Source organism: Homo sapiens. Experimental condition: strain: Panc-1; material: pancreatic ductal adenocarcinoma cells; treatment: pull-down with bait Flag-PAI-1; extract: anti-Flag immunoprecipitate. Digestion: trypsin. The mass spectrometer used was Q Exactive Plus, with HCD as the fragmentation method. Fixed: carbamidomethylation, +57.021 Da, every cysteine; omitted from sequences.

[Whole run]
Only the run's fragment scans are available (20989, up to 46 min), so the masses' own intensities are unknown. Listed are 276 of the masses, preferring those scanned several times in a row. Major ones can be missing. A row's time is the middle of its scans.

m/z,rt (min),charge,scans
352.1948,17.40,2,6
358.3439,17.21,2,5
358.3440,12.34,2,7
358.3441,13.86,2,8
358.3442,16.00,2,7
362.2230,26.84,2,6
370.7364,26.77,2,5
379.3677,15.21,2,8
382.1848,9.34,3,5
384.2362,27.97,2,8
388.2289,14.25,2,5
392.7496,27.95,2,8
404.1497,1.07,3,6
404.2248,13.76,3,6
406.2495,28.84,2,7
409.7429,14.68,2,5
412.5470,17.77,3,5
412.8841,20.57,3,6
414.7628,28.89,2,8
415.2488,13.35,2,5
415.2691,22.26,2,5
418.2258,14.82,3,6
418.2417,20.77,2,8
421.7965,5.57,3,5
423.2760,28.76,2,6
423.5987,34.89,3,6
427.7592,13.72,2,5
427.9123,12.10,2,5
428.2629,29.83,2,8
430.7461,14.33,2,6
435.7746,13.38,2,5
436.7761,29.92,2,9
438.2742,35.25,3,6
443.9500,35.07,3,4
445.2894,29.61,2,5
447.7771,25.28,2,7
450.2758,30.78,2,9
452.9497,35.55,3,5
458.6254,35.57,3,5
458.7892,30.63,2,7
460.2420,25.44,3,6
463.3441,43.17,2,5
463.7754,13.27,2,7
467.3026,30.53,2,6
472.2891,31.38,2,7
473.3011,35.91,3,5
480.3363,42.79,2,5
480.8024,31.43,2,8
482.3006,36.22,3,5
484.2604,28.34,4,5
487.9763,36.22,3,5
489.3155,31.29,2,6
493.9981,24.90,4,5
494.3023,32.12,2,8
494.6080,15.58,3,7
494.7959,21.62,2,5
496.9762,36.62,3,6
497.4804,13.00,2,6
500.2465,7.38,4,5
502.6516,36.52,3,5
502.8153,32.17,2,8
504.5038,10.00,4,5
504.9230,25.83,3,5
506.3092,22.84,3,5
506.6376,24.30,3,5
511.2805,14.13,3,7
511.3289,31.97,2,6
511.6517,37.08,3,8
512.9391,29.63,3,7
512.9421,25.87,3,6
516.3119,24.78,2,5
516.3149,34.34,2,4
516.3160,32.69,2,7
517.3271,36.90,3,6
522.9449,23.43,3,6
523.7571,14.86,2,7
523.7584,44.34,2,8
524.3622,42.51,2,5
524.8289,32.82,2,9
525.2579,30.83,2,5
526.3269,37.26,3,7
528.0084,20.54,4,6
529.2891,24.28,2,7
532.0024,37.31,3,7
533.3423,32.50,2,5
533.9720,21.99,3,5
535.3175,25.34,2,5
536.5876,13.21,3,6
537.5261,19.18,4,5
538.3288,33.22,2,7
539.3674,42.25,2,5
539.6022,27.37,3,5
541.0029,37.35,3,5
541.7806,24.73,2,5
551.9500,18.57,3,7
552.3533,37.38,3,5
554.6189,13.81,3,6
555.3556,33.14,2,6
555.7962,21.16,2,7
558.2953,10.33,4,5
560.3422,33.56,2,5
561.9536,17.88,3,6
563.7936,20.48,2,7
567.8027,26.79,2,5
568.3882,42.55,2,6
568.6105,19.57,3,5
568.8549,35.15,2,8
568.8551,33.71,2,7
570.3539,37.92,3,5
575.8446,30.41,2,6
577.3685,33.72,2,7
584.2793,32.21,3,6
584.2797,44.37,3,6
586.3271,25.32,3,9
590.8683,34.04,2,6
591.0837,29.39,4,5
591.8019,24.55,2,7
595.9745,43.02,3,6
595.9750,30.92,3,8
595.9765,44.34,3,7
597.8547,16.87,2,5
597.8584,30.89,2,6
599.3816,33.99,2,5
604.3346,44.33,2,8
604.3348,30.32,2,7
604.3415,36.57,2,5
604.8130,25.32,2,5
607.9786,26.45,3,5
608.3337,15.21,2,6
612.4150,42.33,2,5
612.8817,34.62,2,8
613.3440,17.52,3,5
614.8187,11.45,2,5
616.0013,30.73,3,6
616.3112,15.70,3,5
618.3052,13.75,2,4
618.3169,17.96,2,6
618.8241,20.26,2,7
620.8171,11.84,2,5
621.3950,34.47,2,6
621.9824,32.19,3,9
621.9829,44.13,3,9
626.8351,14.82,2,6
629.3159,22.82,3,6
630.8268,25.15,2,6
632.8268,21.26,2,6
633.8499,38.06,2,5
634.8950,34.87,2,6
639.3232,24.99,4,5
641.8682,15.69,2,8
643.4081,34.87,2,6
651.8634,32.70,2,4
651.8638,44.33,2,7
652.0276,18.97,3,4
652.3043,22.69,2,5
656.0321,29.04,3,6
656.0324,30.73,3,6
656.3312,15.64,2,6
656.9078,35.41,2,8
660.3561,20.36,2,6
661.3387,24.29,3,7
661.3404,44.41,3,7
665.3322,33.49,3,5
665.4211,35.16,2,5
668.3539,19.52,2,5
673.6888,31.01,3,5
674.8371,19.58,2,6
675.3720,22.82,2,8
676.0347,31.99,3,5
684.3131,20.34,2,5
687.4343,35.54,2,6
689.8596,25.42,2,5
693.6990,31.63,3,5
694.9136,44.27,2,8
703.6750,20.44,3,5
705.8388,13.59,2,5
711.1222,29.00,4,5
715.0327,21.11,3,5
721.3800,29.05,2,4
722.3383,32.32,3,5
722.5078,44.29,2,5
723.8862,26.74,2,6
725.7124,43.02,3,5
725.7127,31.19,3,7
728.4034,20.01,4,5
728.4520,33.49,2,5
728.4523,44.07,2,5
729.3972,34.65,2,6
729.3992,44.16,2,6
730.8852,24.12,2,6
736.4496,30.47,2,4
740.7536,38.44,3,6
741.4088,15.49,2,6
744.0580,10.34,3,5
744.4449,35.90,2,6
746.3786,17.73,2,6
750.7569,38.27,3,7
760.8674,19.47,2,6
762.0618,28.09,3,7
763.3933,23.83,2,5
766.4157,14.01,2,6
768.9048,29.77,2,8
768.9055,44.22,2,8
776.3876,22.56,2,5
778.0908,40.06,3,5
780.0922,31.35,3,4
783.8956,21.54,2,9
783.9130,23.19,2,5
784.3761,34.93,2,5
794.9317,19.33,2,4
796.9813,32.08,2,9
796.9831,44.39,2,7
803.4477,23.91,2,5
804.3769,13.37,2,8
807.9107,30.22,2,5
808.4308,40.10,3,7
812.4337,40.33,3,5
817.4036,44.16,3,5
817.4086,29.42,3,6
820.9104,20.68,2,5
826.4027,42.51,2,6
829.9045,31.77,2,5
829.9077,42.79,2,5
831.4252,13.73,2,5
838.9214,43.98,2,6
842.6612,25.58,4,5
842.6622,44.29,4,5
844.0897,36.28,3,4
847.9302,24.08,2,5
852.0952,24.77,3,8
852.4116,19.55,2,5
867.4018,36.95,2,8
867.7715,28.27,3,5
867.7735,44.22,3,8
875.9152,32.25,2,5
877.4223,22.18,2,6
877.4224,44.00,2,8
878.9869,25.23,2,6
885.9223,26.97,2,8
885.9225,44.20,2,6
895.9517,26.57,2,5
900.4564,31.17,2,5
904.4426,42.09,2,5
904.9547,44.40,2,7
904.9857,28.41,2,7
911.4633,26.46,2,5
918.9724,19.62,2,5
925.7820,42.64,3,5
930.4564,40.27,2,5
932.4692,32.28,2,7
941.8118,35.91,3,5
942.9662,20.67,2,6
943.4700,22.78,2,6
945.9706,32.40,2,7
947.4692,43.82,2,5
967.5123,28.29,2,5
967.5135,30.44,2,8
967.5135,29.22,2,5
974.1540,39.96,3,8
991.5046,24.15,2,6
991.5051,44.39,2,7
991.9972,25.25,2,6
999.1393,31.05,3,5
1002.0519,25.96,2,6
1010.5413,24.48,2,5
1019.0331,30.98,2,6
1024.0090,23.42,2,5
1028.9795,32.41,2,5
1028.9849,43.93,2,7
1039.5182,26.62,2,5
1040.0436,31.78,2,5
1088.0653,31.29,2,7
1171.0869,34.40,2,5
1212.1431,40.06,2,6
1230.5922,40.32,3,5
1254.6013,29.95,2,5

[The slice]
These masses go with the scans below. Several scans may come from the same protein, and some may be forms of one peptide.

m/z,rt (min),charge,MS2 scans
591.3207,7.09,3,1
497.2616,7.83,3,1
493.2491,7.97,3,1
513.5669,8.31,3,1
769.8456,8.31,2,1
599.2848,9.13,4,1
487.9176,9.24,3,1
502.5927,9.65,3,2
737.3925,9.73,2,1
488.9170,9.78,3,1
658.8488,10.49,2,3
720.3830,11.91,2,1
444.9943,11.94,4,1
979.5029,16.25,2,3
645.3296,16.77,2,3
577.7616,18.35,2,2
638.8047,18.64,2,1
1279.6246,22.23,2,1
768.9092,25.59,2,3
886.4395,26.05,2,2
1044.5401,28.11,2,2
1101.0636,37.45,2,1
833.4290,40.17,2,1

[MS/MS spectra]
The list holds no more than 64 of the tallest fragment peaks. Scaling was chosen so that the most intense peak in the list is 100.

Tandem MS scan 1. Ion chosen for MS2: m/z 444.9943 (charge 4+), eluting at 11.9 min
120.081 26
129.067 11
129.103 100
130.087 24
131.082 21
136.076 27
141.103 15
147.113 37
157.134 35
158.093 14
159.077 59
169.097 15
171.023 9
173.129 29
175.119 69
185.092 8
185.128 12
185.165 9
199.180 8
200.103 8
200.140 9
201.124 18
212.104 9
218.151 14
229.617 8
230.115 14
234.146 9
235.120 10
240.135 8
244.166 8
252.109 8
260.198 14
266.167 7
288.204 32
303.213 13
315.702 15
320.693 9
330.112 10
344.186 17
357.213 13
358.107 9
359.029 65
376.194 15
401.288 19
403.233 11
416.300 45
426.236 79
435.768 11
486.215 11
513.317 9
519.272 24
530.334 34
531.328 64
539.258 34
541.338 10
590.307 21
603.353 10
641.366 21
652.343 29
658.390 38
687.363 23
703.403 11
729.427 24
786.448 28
Top candidate: AIKLDPHNHVLYSNR
Confidence: very likely, 90%
Fragment matches:
mz,ion
136.08,Y immonium
157.13,a2
158.09,y1-17
175.12,y1
185.13,b2
376.19,y3
539.26,y4
541.34,b5
652.34,y5

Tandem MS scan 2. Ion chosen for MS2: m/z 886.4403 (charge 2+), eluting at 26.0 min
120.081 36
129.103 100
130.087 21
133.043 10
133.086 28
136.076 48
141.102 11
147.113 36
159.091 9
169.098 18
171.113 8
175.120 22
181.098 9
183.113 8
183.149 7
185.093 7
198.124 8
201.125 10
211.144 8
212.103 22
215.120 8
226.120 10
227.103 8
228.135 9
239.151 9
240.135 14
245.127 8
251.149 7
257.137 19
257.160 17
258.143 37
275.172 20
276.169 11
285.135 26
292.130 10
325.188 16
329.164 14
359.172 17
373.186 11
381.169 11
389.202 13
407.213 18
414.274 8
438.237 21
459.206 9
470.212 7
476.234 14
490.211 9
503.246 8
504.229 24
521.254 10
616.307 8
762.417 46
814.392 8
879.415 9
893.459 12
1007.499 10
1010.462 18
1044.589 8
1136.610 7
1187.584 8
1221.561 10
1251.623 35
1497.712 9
Top candidate: KFMNPFNMPNLYQK
Confidence: near certain, 99%
Fragment matches:
mz,ion
120.08,F immonium
129.10,y1-18
130.09,y1-17
136.08,Y immonium
147.11,y1
212.10,NP internal
228.14,NL internal
245.13,PF internal
257.16,y2-18
258.14,y2-17
275.17,y2
276.17,b2
292.13,YQ internal
325.19,PNL internal
359.17,NPF internal
389.20,b3-18
407.21,b3
438.24,y3
490.21,FMNP internal
503.25,b4-18
504.23,b4-17
521.25,b4
616.31,PNLYQ internal
762.42,y6
879.42,b7
893.46,y7
1007.50,y8
1010.46,b8
1221.56,b10
1251.62,y10
1497.71,b12

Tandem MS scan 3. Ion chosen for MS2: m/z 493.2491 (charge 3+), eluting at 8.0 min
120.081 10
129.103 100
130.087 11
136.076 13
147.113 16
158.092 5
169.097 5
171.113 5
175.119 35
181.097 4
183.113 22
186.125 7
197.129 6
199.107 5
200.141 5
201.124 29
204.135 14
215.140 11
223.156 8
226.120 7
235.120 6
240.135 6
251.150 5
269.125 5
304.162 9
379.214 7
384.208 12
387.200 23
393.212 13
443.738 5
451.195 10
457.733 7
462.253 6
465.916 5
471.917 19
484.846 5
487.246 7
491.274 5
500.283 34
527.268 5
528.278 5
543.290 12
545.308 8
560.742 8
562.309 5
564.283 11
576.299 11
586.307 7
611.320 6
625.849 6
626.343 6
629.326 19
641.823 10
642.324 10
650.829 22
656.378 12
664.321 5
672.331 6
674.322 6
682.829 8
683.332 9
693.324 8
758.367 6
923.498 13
Top candidate: IEREKEELM[Oxidation]ER
Confidence: near certain, 99%
Fragment matches:
mz,ion
158.09,y1-17
175.12,y1
215.14,a2
304.16,y2
384.21,b6-18(2+)
387.20,y3-64
393.21,b6(2+)
451.20,y3
457.73,b7(2+)
471.92,prec-64(3+)
487.25,prec-18(3+)
500.28,a4
528.28,b4
543.29,EREK internal
564.28,y4
629.33,y5-64
650.83,y10-64(2+)
656.38,b5
674.32,y10-17(2+)
682.83,y10(2+)
683.33,y10(2+) M+1
693.32,y5
758.37,y6-64

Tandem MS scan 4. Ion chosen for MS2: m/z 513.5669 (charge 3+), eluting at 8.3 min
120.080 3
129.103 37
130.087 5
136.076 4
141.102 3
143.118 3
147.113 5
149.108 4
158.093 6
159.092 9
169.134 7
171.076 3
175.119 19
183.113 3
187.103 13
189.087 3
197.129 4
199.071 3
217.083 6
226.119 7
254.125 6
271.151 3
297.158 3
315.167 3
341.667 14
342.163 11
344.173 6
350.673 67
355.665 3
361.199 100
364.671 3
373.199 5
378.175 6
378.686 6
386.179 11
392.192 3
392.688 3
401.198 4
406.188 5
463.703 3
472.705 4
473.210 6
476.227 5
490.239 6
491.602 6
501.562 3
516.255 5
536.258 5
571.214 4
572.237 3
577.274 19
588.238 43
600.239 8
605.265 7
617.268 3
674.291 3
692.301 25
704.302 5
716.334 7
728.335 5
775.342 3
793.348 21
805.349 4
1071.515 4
Top candidate: RFGESDTENQNNK
Confidence: near certain, 99%
Fragment matches:
mz,ion
120.08,F immonium
129.10,y1-18
130.09,y1-17
147.11,y1
344.17,b3-17
361.20,b3
364.67,y6-18(2+)
472.71,y8-18(2+)
473.21,b4-17
490.24,b4
577.27,b5
674.29,b6-18
692.30,b6
728.34,y6-18
775.34,b7-18
793.35,b7

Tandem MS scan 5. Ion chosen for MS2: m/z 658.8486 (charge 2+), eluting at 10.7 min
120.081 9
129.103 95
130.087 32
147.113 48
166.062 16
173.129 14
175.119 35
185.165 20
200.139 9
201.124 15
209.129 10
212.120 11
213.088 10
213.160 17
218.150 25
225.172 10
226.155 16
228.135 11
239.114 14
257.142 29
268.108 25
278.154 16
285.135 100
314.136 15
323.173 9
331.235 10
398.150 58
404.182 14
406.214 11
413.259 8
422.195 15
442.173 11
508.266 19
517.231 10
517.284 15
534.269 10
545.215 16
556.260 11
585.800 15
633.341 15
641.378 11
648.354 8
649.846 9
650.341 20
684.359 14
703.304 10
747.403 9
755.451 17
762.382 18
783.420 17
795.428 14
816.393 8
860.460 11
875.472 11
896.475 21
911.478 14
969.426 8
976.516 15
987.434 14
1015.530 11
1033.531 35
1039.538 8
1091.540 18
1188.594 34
Top candidate: KPDTIEVQQMK
Confidence: near certain, 99%
Fragment matches:
mz,ion
129.10,y1-18
130.09,y1-17
147.11,y1
209.13,b2-17
226.16,b2
278.15,y2
314.14,PDT internal
323.17,b3-18
406.21,y3
534.27,y4
556.26,PDTIE internal
585.80,b10(2+)
633.34,y5
649.85,prec-18(2+)
650.34,prec-17(2+)
684.36,b6
762.38,y6
783.42,b7
875.47,y7
911.48,b8
976.52,y8
1039.54,b9
1091.54,y9
1188.59,y10
Looks chimeric with: FHHTFSTEIAK, 2+, precursor 659.33. Ions: y2 218.15, b2 285.14, y3 331.24, b3 422.20, y6 648.35, y7 795.43, y8 896.48, b8 987.43, y9 1033.53

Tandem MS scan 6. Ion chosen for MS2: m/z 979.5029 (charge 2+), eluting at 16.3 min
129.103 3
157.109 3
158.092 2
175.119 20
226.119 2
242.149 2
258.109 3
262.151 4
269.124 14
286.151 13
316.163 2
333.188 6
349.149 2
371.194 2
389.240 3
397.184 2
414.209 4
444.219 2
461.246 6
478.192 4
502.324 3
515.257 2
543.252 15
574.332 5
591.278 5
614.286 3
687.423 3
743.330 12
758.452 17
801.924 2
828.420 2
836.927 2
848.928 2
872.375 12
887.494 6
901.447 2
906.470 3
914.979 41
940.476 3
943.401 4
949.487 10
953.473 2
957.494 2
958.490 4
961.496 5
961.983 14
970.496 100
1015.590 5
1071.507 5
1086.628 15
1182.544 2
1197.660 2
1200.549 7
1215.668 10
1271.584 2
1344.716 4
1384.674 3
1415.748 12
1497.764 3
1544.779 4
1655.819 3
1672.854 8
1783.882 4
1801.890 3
Top candidate: ERQEAEEAKEALLQASR
Confidence: near certain, 99%
Fragment matches:
mz,ion
157.11,y1-18
158.09,y1-17
175.12,y1
242.15,LQ internal
258.11,QE internal
262.15,y2
269.12,b2-17
286.15,b2
316.16,y3-17
333.19,y3
397.18,b3-17
414.21,b3
444.22,y4-17
461.25,y4
515.26,a4
543.25,b4
574.33,y5
614.29,b5
743.33,b6
758.45,y7
828.42,y15-17(2+)
836.93,y15(2+)
848.93,b15(2+)
872.38,b7
887.49,y8
906.47,y16-17(2+)
914.98,y16(2+)
970.50,prec-18(2+)
1015.59,y9
1071.51,b9
1086.63,y10
1182.54,b10-18
1197.66,y11-18
1200.55,b10
1215.67,y11
1271.58,b11
1344.72,y12
1384.67,b12
1415.75,y13
1497.76,b13
1544.78,y14
1655.82,y15-17
1672.85,y15
1783.88,b16

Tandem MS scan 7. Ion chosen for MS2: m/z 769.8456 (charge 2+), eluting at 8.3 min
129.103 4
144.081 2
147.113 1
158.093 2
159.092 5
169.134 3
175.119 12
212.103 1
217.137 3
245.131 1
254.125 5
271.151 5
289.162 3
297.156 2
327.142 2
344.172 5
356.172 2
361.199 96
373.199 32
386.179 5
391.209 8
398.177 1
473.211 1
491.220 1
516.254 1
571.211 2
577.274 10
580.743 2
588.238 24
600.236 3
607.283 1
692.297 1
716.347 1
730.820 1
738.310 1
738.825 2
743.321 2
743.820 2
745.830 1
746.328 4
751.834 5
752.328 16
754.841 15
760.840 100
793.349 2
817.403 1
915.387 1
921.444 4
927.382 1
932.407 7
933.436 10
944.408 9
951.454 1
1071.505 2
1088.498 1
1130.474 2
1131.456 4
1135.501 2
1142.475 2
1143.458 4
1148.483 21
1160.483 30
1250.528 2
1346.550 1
The same neutral mass as scan 4, in a different charge state and at about the same time. Shared peaks include scan 4's b3, b5, b6, b7 and y1.
Top candidate: RFGESDTENQNNK
Confidence: very likely, 90%
Fragment matches:
mz,ion
129.10,y1-18
147.11,y1
344.17,b3-17
361.20,b3
473.21,b4-17
577.27,b5
580.74,y10-18(2+)
692.30,b6
760.84,prec-18(2+)
793.35,b7
944.41,y8-18
1160.48,y10-18

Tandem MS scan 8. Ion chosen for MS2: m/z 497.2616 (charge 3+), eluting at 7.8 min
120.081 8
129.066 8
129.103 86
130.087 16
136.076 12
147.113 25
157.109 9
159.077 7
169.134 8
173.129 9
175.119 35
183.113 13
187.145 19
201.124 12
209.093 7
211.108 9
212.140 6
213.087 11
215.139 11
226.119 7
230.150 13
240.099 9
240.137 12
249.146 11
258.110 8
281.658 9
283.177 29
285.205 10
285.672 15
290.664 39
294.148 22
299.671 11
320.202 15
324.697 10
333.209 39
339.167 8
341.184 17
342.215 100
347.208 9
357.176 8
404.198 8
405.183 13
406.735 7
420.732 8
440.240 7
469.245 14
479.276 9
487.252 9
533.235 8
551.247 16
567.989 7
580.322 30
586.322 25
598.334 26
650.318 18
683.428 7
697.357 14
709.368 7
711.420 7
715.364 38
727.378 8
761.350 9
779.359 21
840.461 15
Top candidate: RKPDTIEVQ[Deamidated]QM[Oxidation]K
Confidence: very likely, 85%
Could also be: RKPDTIEVQQ[Deamidated]M[Oxidation]K (long shot, 10%)
These differ only in where the modification sits.
Fragment matches for the leading candidate:
mz,ion
129.10,y1-18
130.09,y1-17
147.11,y1
230.15,y2-64
240.14,b4-18(2+)
249.15,b4(2+)
285.21,b2
290.66,b5-18(2+)
294.15,y2
299.67,b5(2+)
341.18,KPD internal
347.21,b6-18(2+)
357.18,VQ[Deamidated]Q internal
404.20,y3-18
405.18,y3-17
420.73,b7(2+)
479.28,b4-18
487.25,y4-64
551.25,y4
580.32,b5-18
586.32,y5-64
598.33,b5
650.32,y5
711.42,b6
715.36,y6-64
761.35,y6-18
779.36,y6
840.46,b7

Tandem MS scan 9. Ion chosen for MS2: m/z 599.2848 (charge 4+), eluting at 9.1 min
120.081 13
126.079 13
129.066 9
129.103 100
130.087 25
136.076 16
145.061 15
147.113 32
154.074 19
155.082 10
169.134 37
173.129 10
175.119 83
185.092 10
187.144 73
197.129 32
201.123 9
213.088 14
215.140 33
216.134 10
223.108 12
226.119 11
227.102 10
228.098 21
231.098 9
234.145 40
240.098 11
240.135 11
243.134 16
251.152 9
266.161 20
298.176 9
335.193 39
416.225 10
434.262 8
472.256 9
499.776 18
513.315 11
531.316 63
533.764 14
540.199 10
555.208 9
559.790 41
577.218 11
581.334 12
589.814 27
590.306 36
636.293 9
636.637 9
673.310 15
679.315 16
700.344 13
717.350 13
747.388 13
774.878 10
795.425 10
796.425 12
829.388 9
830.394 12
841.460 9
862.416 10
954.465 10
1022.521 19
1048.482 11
Top candidate: GSTIETEQKEDKGEDSEPVTSK
Confidence: near certain, 99%
Fragment matches:
mz,ion
129.10,y1-18
130.09,y1-17
145.06,b2
147.11,y1
216.13,y2-18
228.10,b3-18
234.15,y2
266.16,y5(2+)
298.18,PVT internal
335.19,y3
434.26,y4
531.32,y5
679.32,y18(3+)
747.39,y7
774.88,y14(2+)
830.39,y15-17(2+)
862.42,y8
1048.48,y10

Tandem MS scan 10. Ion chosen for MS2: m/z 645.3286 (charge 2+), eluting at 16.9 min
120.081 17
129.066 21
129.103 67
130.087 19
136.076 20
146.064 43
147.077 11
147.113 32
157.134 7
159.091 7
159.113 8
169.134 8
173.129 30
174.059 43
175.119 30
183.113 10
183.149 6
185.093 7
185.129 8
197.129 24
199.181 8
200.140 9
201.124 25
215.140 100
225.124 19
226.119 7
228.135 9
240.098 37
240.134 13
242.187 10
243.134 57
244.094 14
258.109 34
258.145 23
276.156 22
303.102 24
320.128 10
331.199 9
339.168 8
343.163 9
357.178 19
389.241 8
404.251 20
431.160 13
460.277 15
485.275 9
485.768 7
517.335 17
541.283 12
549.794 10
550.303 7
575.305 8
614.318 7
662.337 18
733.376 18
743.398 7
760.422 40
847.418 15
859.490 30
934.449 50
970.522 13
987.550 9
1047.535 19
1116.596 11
Top candidate: [Delta:H(2)C(2)]-M[Oxidation]EQVNELKEK
Confidence: very likely, 90%
Fragment matches:
mz,ion
129.10,y1-18
130.09,y1-17
146.06,a1
147.11,y1
174.06,b1
258.15,y2-18
276.16,y2
303.10,b2
339.17,EQV-18 internal
343.16,VNE internal
357.18,EQV internal
404.25,y3
431.16,b3
485.28,y8-18(2+)
485.77,y8-17(2+)
517.34,y4
549.79,y9-18(2+)
743.40,y6-17
760.42,y6
859.49,y7
970.52,y8-17
987.55,y8
1116.60,y9

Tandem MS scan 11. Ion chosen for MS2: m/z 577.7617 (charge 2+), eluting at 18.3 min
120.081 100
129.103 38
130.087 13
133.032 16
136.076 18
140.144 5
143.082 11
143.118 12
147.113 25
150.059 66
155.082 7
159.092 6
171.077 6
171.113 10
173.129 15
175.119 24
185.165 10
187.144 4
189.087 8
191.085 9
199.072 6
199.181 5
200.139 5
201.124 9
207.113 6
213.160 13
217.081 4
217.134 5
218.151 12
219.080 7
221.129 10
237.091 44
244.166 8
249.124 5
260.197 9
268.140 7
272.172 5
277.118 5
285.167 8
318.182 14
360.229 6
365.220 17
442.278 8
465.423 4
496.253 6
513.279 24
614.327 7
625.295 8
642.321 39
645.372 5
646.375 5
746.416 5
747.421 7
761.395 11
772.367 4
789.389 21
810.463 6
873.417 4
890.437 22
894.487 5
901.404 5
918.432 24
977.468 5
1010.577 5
Top candidate: QRIDEFESM
Confidence: near certain, 99%
Fragment matches:
mz,ion
120.08,F immonium
150.06,y1
189.09,ES-28 internal
199.07,ES-18 internal
217.08,ES internal
219.08,y2-18
237.09,y2
249.12,EF-28 internal
268.14,b2-17
277.12,EF internal
285.17,b2
496.25,b4-17
513.28,b4
614.33,a5
625.30,b5-17
642.32,b5
761.40,a6
772.37,b6-17
789.39,b6
890.44,a7
901.40,b7-17
918.43,b7

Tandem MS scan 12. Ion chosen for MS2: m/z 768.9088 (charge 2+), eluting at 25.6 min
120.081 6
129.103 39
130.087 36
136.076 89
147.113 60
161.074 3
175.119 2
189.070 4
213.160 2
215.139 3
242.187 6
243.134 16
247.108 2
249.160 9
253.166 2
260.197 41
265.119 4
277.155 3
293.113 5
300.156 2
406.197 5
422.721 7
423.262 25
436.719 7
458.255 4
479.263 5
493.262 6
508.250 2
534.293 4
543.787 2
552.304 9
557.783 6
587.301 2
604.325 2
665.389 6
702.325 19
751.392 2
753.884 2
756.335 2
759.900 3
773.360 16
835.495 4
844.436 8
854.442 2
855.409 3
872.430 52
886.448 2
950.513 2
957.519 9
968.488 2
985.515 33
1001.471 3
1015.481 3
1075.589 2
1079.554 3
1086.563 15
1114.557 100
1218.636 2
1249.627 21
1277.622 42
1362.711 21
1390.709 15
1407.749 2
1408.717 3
Top candidate: GMLREDAVLEYLK
Confidence: near certain, 99%
Fragment matches:
mz,ion
129.10,y1-18
130.09,y1-17
136.08,Y immonium
147.11,y1
161.07,a2
189.07,b2
213.16,VL internal
215.14,LE-28 internal
242.19,y2-18
243.13,LE internal
249.16,YL-28 internal
260.20,y2
265.12,EY-28 internal
277.16,YL internal
293.11,EY internal
406.20,LEY internal
423.26,y3
436.72,b8(2+)
458.26,b4
493.26,b9(2+)
534.29,y4-18
552.30,y4
557.78,b10(2+)
587.30,b5
665.39,y5
702.33,b6
756.34,b7-17
759.90,prec-18(2+)
773.36,b7
835.50,y7
844.44,a8
855.41,b8-17
872.43,b8
950.51,y8
957.52,a9
968.49,b9-17
985.52,b9
1079.55,y9
1086.56,a10
1114.56,b10
1218.64,y10-17
1249.63,a11
1277.62,b11
1362.71,a12
1390.71,b12

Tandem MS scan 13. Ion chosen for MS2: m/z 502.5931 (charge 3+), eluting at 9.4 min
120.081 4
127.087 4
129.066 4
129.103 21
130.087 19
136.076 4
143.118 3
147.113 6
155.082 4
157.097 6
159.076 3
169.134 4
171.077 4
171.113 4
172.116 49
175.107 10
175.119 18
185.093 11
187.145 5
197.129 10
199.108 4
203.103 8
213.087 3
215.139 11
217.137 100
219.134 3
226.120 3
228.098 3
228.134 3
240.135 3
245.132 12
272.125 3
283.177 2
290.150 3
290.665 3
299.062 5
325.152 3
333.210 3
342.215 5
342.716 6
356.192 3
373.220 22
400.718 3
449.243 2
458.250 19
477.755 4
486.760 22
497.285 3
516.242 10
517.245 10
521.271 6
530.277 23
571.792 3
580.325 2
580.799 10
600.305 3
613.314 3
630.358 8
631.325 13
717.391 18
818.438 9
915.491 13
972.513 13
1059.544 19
Top candidate: MITTSGPTSEKPTR
Confidence: near certain, 99%
Fragment matches:
mz,ion
127.09,GP-28 internal
155.08,GP internal
171.11,PT-28 internal
175.11,TT-28 internal
175.12,y1
185.09,TT-18 internal
187.15,IT-28 internal
197.13,IT-18 internal
199.11,PT internal
203.10,TT internal
215.14,IT internal
217.14,a2
245.13,b2
356.19,y3-17
373.22,y3
400.72,y7-18(2+)
449.24,y8-18(2+)
458.25,y8(2+)
477.76,y9-18(2+)
486.76,y9(2+)
521.27,y10-18(2+)
530.28,y10(2+)
571.79,y11-18(2+)
580.80,y11(2+)
630.36,y5
631.33,y12(2+)
717.39,y6
818.44,y7
915.49,y8
972.51,y9
1059.54,y10

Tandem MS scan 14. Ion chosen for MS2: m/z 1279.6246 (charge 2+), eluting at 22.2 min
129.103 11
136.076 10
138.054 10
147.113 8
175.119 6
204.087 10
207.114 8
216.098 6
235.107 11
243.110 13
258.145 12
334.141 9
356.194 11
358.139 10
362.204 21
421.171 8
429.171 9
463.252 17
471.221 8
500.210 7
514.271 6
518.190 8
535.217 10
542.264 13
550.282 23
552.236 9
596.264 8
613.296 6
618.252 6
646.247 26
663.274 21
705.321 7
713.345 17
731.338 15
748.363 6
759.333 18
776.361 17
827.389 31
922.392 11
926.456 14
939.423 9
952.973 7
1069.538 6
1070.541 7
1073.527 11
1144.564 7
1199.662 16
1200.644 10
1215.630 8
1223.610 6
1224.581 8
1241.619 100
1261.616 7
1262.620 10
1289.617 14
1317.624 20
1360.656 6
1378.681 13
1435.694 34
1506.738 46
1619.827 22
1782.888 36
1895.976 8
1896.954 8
Top candidate: YAADNQIYIAGHPAFVNYSTSQK
Confidence: near certain, 99%
Fragment matches:
mz,ion
129.10,y1-18
136.08,Y immonium
147.11,y1
207.11,a2
216.10,SQ internal
235.11,b2
243.11,NQ internal
258.15,y2-17
356.19,NQI internal
358.14,DNQ internal
362.20,y3
421.17,b4
429.17,ADNQ internal
463.25,y4
471.22,DNQI internal
518.19,b5-17
535.22,b5
550.28,y5
646.25,b6-17
663.27,b6
713.35,y6
748.36,a7
759.33,b7-17
776.36,b7
827.39,y7
922.39,b8-17
926.46,y8
939.42,b8
1069.54,y19(2+)
1073.53,y9
1144.56,y10
1223.61,y11-18
1224.58,y11-17
1241.62,y11
1317.62,b12
1360.66,y12-18
1378.68,y12
1435.69,y13
1506.74,y14
1619.83,y15
1782.89,y16
1895.98,y17

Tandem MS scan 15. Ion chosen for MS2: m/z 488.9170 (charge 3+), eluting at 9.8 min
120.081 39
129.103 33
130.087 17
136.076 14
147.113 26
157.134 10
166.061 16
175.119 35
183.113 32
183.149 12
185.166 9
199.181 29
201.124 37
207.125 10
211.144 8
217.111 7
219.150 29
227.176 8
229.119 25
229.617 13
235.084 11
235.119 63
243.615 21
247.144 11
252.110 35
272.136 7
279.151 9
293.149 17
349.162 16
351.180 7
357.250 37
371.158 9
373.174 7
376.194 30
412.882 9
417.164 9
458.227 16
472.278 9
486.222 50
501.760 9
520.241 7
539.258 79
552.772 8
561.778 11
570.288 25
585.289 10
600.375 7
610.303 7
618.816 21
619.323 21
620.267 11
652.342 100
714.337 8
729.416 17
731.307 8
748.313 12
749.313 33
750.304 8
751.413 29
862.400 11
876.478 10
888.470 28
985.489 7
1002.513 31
Compared with scan 1, this peptide measures about 312.22 Da lighter. The peaks in common include that scan's y1, y3, y4 and y5. Moved by the same mass: that scan's b5 to 229.12 (b2 here).
Top candidate: LDPHNHVLYSNR
Confidence: near certain, 99%
Fragment matches:
mz,ion
136.08,Y immonium
175.12,y1
201.12,a2
207.13,PH-28 internal
229.12,b2
235.12,PH internal
252.11,HN internal
272.14,y2-17
349.16,PHN internal
351.18,NHV internal
376.19,y3
412.88,y10(3+)
486.22,PHNH internal
501.76,y8(2+)
539.26,y4
561.78,y9-17(2+)
570.29,y9(2+)
585.29,PHNHV internal
610.30,y10-17(2+)
618.82,y10(2+)
619.32,y10(2+) M+1
652.34,y5
714.34,b6
751.41,y6
888.47,y7
985.49,y8-17
1002.51,y8

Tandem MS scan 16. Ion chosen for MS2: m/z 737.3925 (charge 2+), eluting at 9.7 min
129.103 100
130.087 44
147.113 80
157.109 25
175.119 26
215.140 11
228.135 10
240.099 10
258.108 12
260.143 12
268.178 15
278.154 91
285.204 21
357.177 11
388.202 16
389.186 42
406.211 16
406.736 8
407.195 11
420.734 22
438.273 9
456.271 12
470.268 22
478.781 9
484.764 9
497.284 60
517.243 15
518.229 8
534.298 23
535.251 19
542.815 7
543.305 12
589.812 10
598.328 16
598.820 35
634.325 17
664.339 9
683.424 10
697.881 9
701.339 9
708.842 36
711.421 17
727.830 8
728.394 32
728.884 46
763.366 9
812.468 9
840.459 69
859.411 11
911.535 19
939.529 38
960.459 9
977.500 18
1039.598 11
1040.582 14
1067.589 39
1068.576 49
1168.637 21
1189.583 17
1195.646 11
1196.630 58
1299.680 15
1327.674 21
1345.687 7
Relative to scan 8, this peptide measures about 15.99 Da lighter. Recurring here: scan 8's b2, b5, b6, b7, b7(2+) and y1. Shifted by that mass: that scan's y2 to 278.15, y4 to 535.25, y5 to 634.33, y6 to 763.37.
Top candidate: RKPDTIEVQQ[Deamidated]MK
Confidence: very likely, 90%
Could also be: RKPDTIEVQ[Deamidated]QMK (long shot, 10%)
These differ only in where the modification sits.
Fragment matches for the leading candidate:
mz,ion
129.10,y1-18
130.09,y1-17
147.11,y1
215.14,TI internal
228.14,VQ internal
258.11,QQ[Deamidated] internal
260.14,y2-18
268.18,b2-17
278.15,y2
285.20,b2
357.18,EVQ internal
389.19,y3-18
407.20,y3
420.73,b7(2+)
470.27,b8(2+)
497.28,b4
517.24,y4-18
518.23,y4-17
534.30,b9(2+)
535.25,y4
589.81,b10-18(2+)
598.33,b5
598.82,b10(2+)
634.33,y5
664.34,b11(2+)
683.42,a6
711.42,b6
728.39,prec-18(2+)
728.88,prec-17(2+)
763.37,y6
812.47,a7
840.46,b7
911.54,a8
939.53,b8
977.50,y8
1039.60,a9
1067.59,b9
1168.64,a10
1189.58,y10
1196.63,b10
1299.68,a11
1327.67,b11

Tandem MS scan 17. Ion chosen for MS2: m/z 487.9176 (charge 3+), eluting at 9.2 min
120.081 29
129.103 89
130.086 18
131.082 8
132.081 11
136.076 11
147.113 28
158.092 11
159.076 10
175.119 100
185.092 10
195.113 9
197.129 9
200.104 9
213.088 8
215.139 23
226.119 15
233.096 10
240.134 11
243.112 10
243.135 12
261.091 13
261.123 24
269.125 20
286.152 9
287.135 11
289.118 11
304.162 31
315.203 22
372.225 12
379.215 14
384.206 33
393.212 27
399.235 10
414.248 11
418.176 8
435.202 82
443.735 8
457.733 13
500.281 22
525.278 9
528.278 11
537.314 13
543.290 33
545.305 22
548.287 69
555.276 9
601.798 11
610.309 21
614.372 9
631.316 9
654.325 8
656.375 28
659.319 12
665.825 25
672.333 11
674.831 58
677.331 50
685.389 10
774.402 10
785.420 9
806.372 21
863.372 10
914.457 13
Compared with scan 3, this peptide measures about 15.99 Da lighter. Recurring here: that scan's b4, b5, b6(2+), b7(2+), y1 and y2. Shifted by that mass, divided by the ion's charge: scan 3's y3 to 435.20, y4 to 548.29, y5 to 677.33, y10(2+) to 674.83.
Top candidate: IEREKEELMER
Confidence: near certain, 99%
Fragment matches:
mz,ion
158.09,y1-17
175.12,y1
215.14,a2
233.10,ME-28 internal
243.14,b2
261.09,ME internal
286.15,y2-18
287.14,y2-17
304.16,y2
384.21,b6-18(2+)
393.21,b6(2+)
399.24,b3
414.25,REK internal
418.18,y3-17
435.20,y3
457.73,b7(2+)
500.28,a4
528.28,b4
543.29,EREK internal
548.29,y4
601.80,y9-17(2+)
610.31,y9(2+)
656.38,b5
659.32,y5-18
665.83,y10-18(2+)
674.83,y10(2+)
677.33,y5
785.42,b6
806.37,y6
914.46,b7

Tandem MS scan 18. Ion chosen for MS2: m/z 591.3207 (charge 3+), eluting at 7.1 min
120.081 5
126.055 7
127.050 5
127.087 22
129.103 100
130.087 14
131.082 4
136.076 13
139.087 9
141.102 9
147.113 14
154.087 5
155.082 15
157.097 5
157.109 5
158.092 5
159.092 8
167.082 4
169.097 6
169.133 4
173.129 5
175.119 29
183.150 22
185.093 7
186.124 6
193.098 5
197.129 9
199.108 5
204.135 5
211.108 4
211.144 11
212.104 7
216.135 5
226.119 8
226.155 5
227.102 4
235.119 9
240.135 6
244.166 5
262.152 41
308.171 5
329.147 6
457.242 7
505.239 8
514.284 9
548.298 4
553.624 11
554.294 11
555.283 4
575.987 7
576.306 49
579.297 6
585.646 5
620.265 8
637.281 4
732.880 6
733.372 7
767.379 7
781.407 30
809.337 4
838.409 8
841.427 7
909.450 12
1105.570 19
Top candidate: LPPSGSKPVAASTCSGKK
Confidence: very likely, 90%
Fragment matches:
mz,ion
129.10,y1-18
130.09,y1-17
147.11,y1
183.15,a2
211.14,b2
329.15,PSGS internal
457.24,PSGSK internal
553.62,y17(3+)
554.29,PPSGSK internal
579.30,y5
585.65,prec-17(3+)
732.88,y15(2+)
767.38,y7
781.41,y16(2+)
838.41,y8
909.45,y9
1105.57,y11

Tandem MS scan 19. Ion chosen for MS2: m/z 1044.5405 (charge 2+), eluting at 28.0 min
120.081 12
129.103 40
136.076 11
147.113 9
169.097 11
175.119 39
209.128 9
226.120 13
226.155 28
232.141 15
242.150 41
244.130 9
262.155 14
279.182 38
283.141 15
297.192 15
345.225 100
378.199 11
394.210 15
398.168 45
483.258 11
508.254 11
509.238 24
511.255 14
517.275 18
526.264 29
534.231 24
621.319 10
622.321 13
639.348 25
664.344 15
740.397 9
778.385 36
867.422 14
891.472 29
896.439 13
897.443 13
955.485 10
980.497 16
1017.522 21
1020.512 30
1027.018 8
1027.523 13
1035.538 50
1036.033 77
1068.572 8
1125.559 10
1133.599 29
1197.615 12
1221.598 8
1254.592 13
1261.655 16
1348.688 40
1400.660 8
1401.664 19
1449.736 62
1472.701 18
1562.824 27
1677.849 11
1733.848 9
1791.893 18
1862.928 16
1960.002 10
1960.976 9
Top candidate: KPANDITSQLEINFGDLGR
Confidence: very likely, 90%
Fragment matches:
mz,ion
120.08,F immonium
169.10,PA internal
175.12,y1
209.13,b2-17
226.16,b2
232.14,y2
242.15,QL internal
279.18,b3-18
283.14,PAN internal
297.19,b3
345.23,y3
394.21,b4-17
398.17,PAND internal
508.25,b5-18
509.24,b5-17
511.26,PANDI internal
517.28,y5
526.26,b5
622.32,b6-17
639.35,b6
664.34,y6
740.40,b7
778.39,y7
891.47,y8
955.49,b9
980.50,y18(2+)
1020.51,y9
1035.54,prec-18(2+)
1036.03,prec-17(2+)
1068.57,b10
1133.60,y10
1197.62,b11
1261.66,y11
1348.69,y12
1449.74,y13
1562.82,y14
1677.85,y15
1791.89,y16
1862.93,y17

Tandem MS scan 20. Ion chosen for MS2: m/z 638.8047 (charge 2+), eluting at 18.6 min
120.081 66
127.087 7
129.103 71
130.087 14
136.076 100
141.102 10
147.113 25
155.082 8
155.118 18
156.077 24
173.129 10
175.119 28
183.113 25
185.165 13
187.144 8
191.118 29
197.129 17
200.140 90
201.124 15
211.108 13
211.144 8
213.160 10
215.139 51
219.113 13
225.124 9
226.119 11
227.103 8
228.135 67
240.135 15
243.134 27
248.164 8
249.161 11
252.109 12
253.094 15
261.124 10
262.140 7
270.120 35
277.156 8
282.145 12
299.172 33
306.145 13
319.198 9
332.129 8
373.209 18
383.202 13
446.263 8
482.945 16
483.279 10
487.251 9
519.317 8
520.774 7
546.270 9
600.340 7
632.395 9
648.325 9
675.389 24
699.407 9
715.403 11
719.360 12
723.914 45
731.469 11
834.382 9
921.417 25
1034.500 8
Top candidate: NLAMEATYINH
Confidence: near certain, 99%
Fragment matches:
mz,ion
136.08,Y immonium
156.08,y1
200.14,a2
211.11,b2-17
228.14,b2
252.11,y2-18
253.09,y2-17
270.12,y2
282.15,b3-17
299.17,b3
332.13,AME internal
383.20,y3
546.27,y4

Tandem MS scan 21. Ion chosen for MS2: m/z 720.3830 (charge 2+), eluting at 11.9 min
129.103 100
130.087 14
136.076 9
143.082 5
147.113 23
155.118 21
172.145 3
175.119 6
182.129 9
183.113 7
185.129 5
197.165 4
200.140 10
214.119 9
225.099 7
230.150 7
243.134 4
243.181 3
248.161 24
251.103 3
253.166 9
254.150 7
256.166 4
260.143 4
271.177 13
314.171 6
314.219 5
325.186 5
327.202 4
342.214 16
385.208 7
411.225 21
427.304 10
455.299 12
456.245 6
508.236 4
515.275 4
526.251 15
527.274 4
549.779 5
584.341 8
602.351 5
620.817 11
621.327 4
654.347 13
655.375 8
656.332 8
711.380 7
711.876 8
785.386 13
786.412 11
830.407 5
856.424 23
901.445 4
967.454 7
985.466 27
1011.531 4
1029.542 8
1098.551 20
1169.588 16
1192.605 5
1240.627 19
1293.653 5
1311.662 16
Top candidate: KAAALEAMKDYTK
Confidence: near certain, 99%
Fragment matches:
mz,ion
129.10,y1-18
130.09,y1-17
136.08,Y immonium
143.08,AA internal
147.11,y1
172.15,a2
182.13,b2-18
183.11,b2-17
185.13,AL internal
200.14,b2
214.12,AAA internal
230.15,y2-18
243.13,LE internal
243.18,a3
248.16,y2
253.17,b3-18
254.15,b3-17
256.17,AAL internal
260.14,MK internal
271.18,b3
314.17,ALE internal
314.22,a4
325.19,b4-17
327.20,AAAL internal
342.21,b4
385.21,AALE internal
411.23,y3
427.30,a5
455.30,b5
508.24,y4-18
515.28,b10(2+)
526.25,y4
549.78,y9(2+)
584.34,b6
620.82,y11(2+)
654.35,y5
655.38,b7
656.33,y12(2+)
711.38,prec-18(2+)
711.88,prec-17(2+)
785.39,y6
786.41,b8
856.42,y7
967.45,y8-18
985.47,y8
1011.53,b10-18
1029.54,b10
1098.55,y9
1169.59,y10
1192.61,b11
1240.63,y11
1293.65,b12
1311.66,y12

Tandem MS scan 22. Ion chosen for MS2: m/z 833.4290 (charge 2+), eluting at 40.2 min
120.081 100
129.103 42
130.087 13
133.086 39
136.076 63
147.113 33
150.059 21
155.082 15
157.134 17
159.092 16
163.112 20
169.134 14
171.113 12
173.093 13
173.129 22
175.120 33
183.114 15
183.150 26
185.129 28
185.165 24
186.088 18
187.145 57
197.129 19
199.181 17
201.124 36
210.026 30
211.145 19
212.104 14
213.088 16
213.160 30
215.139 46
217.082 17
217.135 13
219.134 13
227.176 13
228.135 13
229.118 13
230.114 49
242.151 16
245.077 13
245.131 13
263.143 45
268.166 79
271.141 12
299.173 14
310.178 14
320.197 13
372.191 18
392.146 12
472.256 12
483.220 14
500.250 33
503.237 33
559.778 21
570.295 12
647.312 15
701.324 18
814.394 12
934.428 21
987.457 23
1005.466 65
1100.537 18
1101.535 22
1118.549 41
Top candidate: TQGNVFATDAILATLM
Confidence: near certain, 99%
Fragment matches:
mz,ion
120.08,F immonium
150.06,y1
212.10,b2-18
213.09,b2-17
230.11,b2
245.13,y2-18
263.14,y2
271.14,GNV internal
472.26,a5
483.22,b5-17
500.25,b5
647.31,b6
701.32,b7-17
934.43,b9
987.46,b10-18
1005.47,b10
1100.54,b11-18
1101.54,b11-18 M+1
1118.55,b11

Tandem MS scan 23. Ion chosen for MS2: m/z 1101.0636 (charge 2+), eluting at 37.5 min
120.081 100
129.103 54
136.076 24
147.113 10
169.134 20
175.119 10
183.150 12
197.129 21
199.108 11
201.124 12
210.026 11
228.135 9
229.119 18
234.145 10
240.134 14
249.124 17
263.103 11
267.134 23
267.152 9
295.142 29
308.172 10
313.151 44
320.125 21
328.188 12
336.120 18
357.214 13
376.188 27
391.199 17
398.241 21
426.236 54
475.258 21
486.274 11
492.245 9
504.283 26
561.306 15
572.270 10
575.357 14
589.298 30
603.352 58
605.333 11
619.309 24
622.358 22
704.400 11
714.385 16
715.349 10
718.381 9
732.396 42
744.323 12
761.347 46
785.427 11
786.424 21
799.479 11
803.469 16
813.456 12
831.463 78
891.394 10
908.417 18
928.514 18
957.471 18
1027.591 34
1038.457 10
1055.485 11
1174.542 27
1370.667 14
Top candidate: VEKFDLVPVPTNLYGDFFT
Confidence: near certain, 99%
Fragment matches:
mz,ion
120.08,F immonium
136.08,Y immonium
201.12,a2
229.12,b2
249.12,y2-18
267.13,y2
295.14,PTN-18 internal
313.15,PTN internal
320.13,GDF internal
328.19,DLV internal
336.12,YGD internal
357.21,b3
376.19,FDL internal
391.20,KFD internal
426.24,PTNL internal
475.26,FDLV internal
486.27,b4-18
492.25,TNLY internal
504.28,b4
589.30,PTNLY internal
619.31,b5
622.36,PVPTNL internal
704.40,a6
714.39,b6-18
732.40,b6
803.47,a7
813.46,b7-18
831.46,b7
928.51,b8
1027.59,b9
1174.54,y10
1370.67,y12

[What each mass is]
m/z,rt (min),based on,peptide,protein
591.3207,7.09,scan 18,LPPSGSKPVAASTCSGKK,PRC1
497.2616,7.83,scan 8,RKPDTIEVQ[Deamidated]QM[Oxidation]K (site uncertain),MSN (or a close relative)
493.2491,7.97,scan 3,IEREKEELM[Oxidation]ER,MSN (or a close relative)
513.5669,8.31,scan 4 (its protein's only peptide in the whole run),RFGESDTENQNNK,EIF2AK1 (rests on one peptide)
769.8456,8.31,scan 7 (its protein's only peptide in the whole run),RFGESDTENQNNK,EIF2AK1 (rests on one peptide)
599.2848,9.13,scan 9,GSTIETEQKEDKGEDSEPVTSK,ENAH
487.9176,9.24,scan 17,IEREKEELMER,MSN (or a close relative)
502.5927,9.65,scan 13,MITTSGPTSEKPTR,MAP3K7
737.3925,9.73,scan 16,RKPDTIEVQQ[Deamidated]MK (site uncertain),MSN (or a close relative)
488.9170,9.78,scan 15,LDPHNHVLYSNR,STIP1
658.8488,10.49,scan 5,KPDTIEVQQMK,MSN (or a close relative)
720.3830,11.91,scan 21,KAAALEAMKDYTK,STIP1
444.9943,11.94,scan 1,AIKLDPHNHVLYSNR,STIP1
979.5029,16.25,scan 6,ERQEAEEAKEALLQASR,MSN
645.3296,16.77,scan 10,[Delta:H(2)C(2)]-M[Oxidation]EQVNELKEK,STIP1
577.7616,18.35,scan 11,QRIDEFESM,MSN (or a close relative)
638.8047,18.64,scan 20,NLAMEATYINH,EIF3D
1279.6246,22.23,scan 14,YAADNQIYIAGHPAFVNYSTSQK,HNRNPL
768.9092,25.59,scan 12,GMLREDAVLEYLK,MSN
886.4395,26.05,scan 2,KFMNPFNMPNLYQK,STIP1
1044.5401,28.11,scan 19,KPANDITSQLEINFGDLGR,SERBP1
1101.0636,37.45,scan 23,VEKFDLVPVPTNLYGDFFT,GSN
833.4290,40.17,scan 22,TQGNVFATDAILATLM,EIF3D

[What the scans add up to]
- Scans 1, 2, 10, 15 and 21: 5 peptides of Stress-induced-phosphoprotein 1 (STIP1, P31948). These scans cover residues 1-10, 30-44, 123-136 and 434-446 of its 543 residues.
- Scans 3, 5, 6, 8, 11, 12, 16 and 17: 6 peptides of Moesin (MSN, P26038). These scans cover residues 181-193, 295-306, 340-350, 392-408 and 569-577 of its 577 residues. 4 of the peptides could also come from a close relative.
- Scans 20 and 22: 2 peptides of Eukaryotic translation initiation factor 3 subunit D (EIF3D, O15371). These scans cover residues 241-256 and 311-321 of its 548 residues.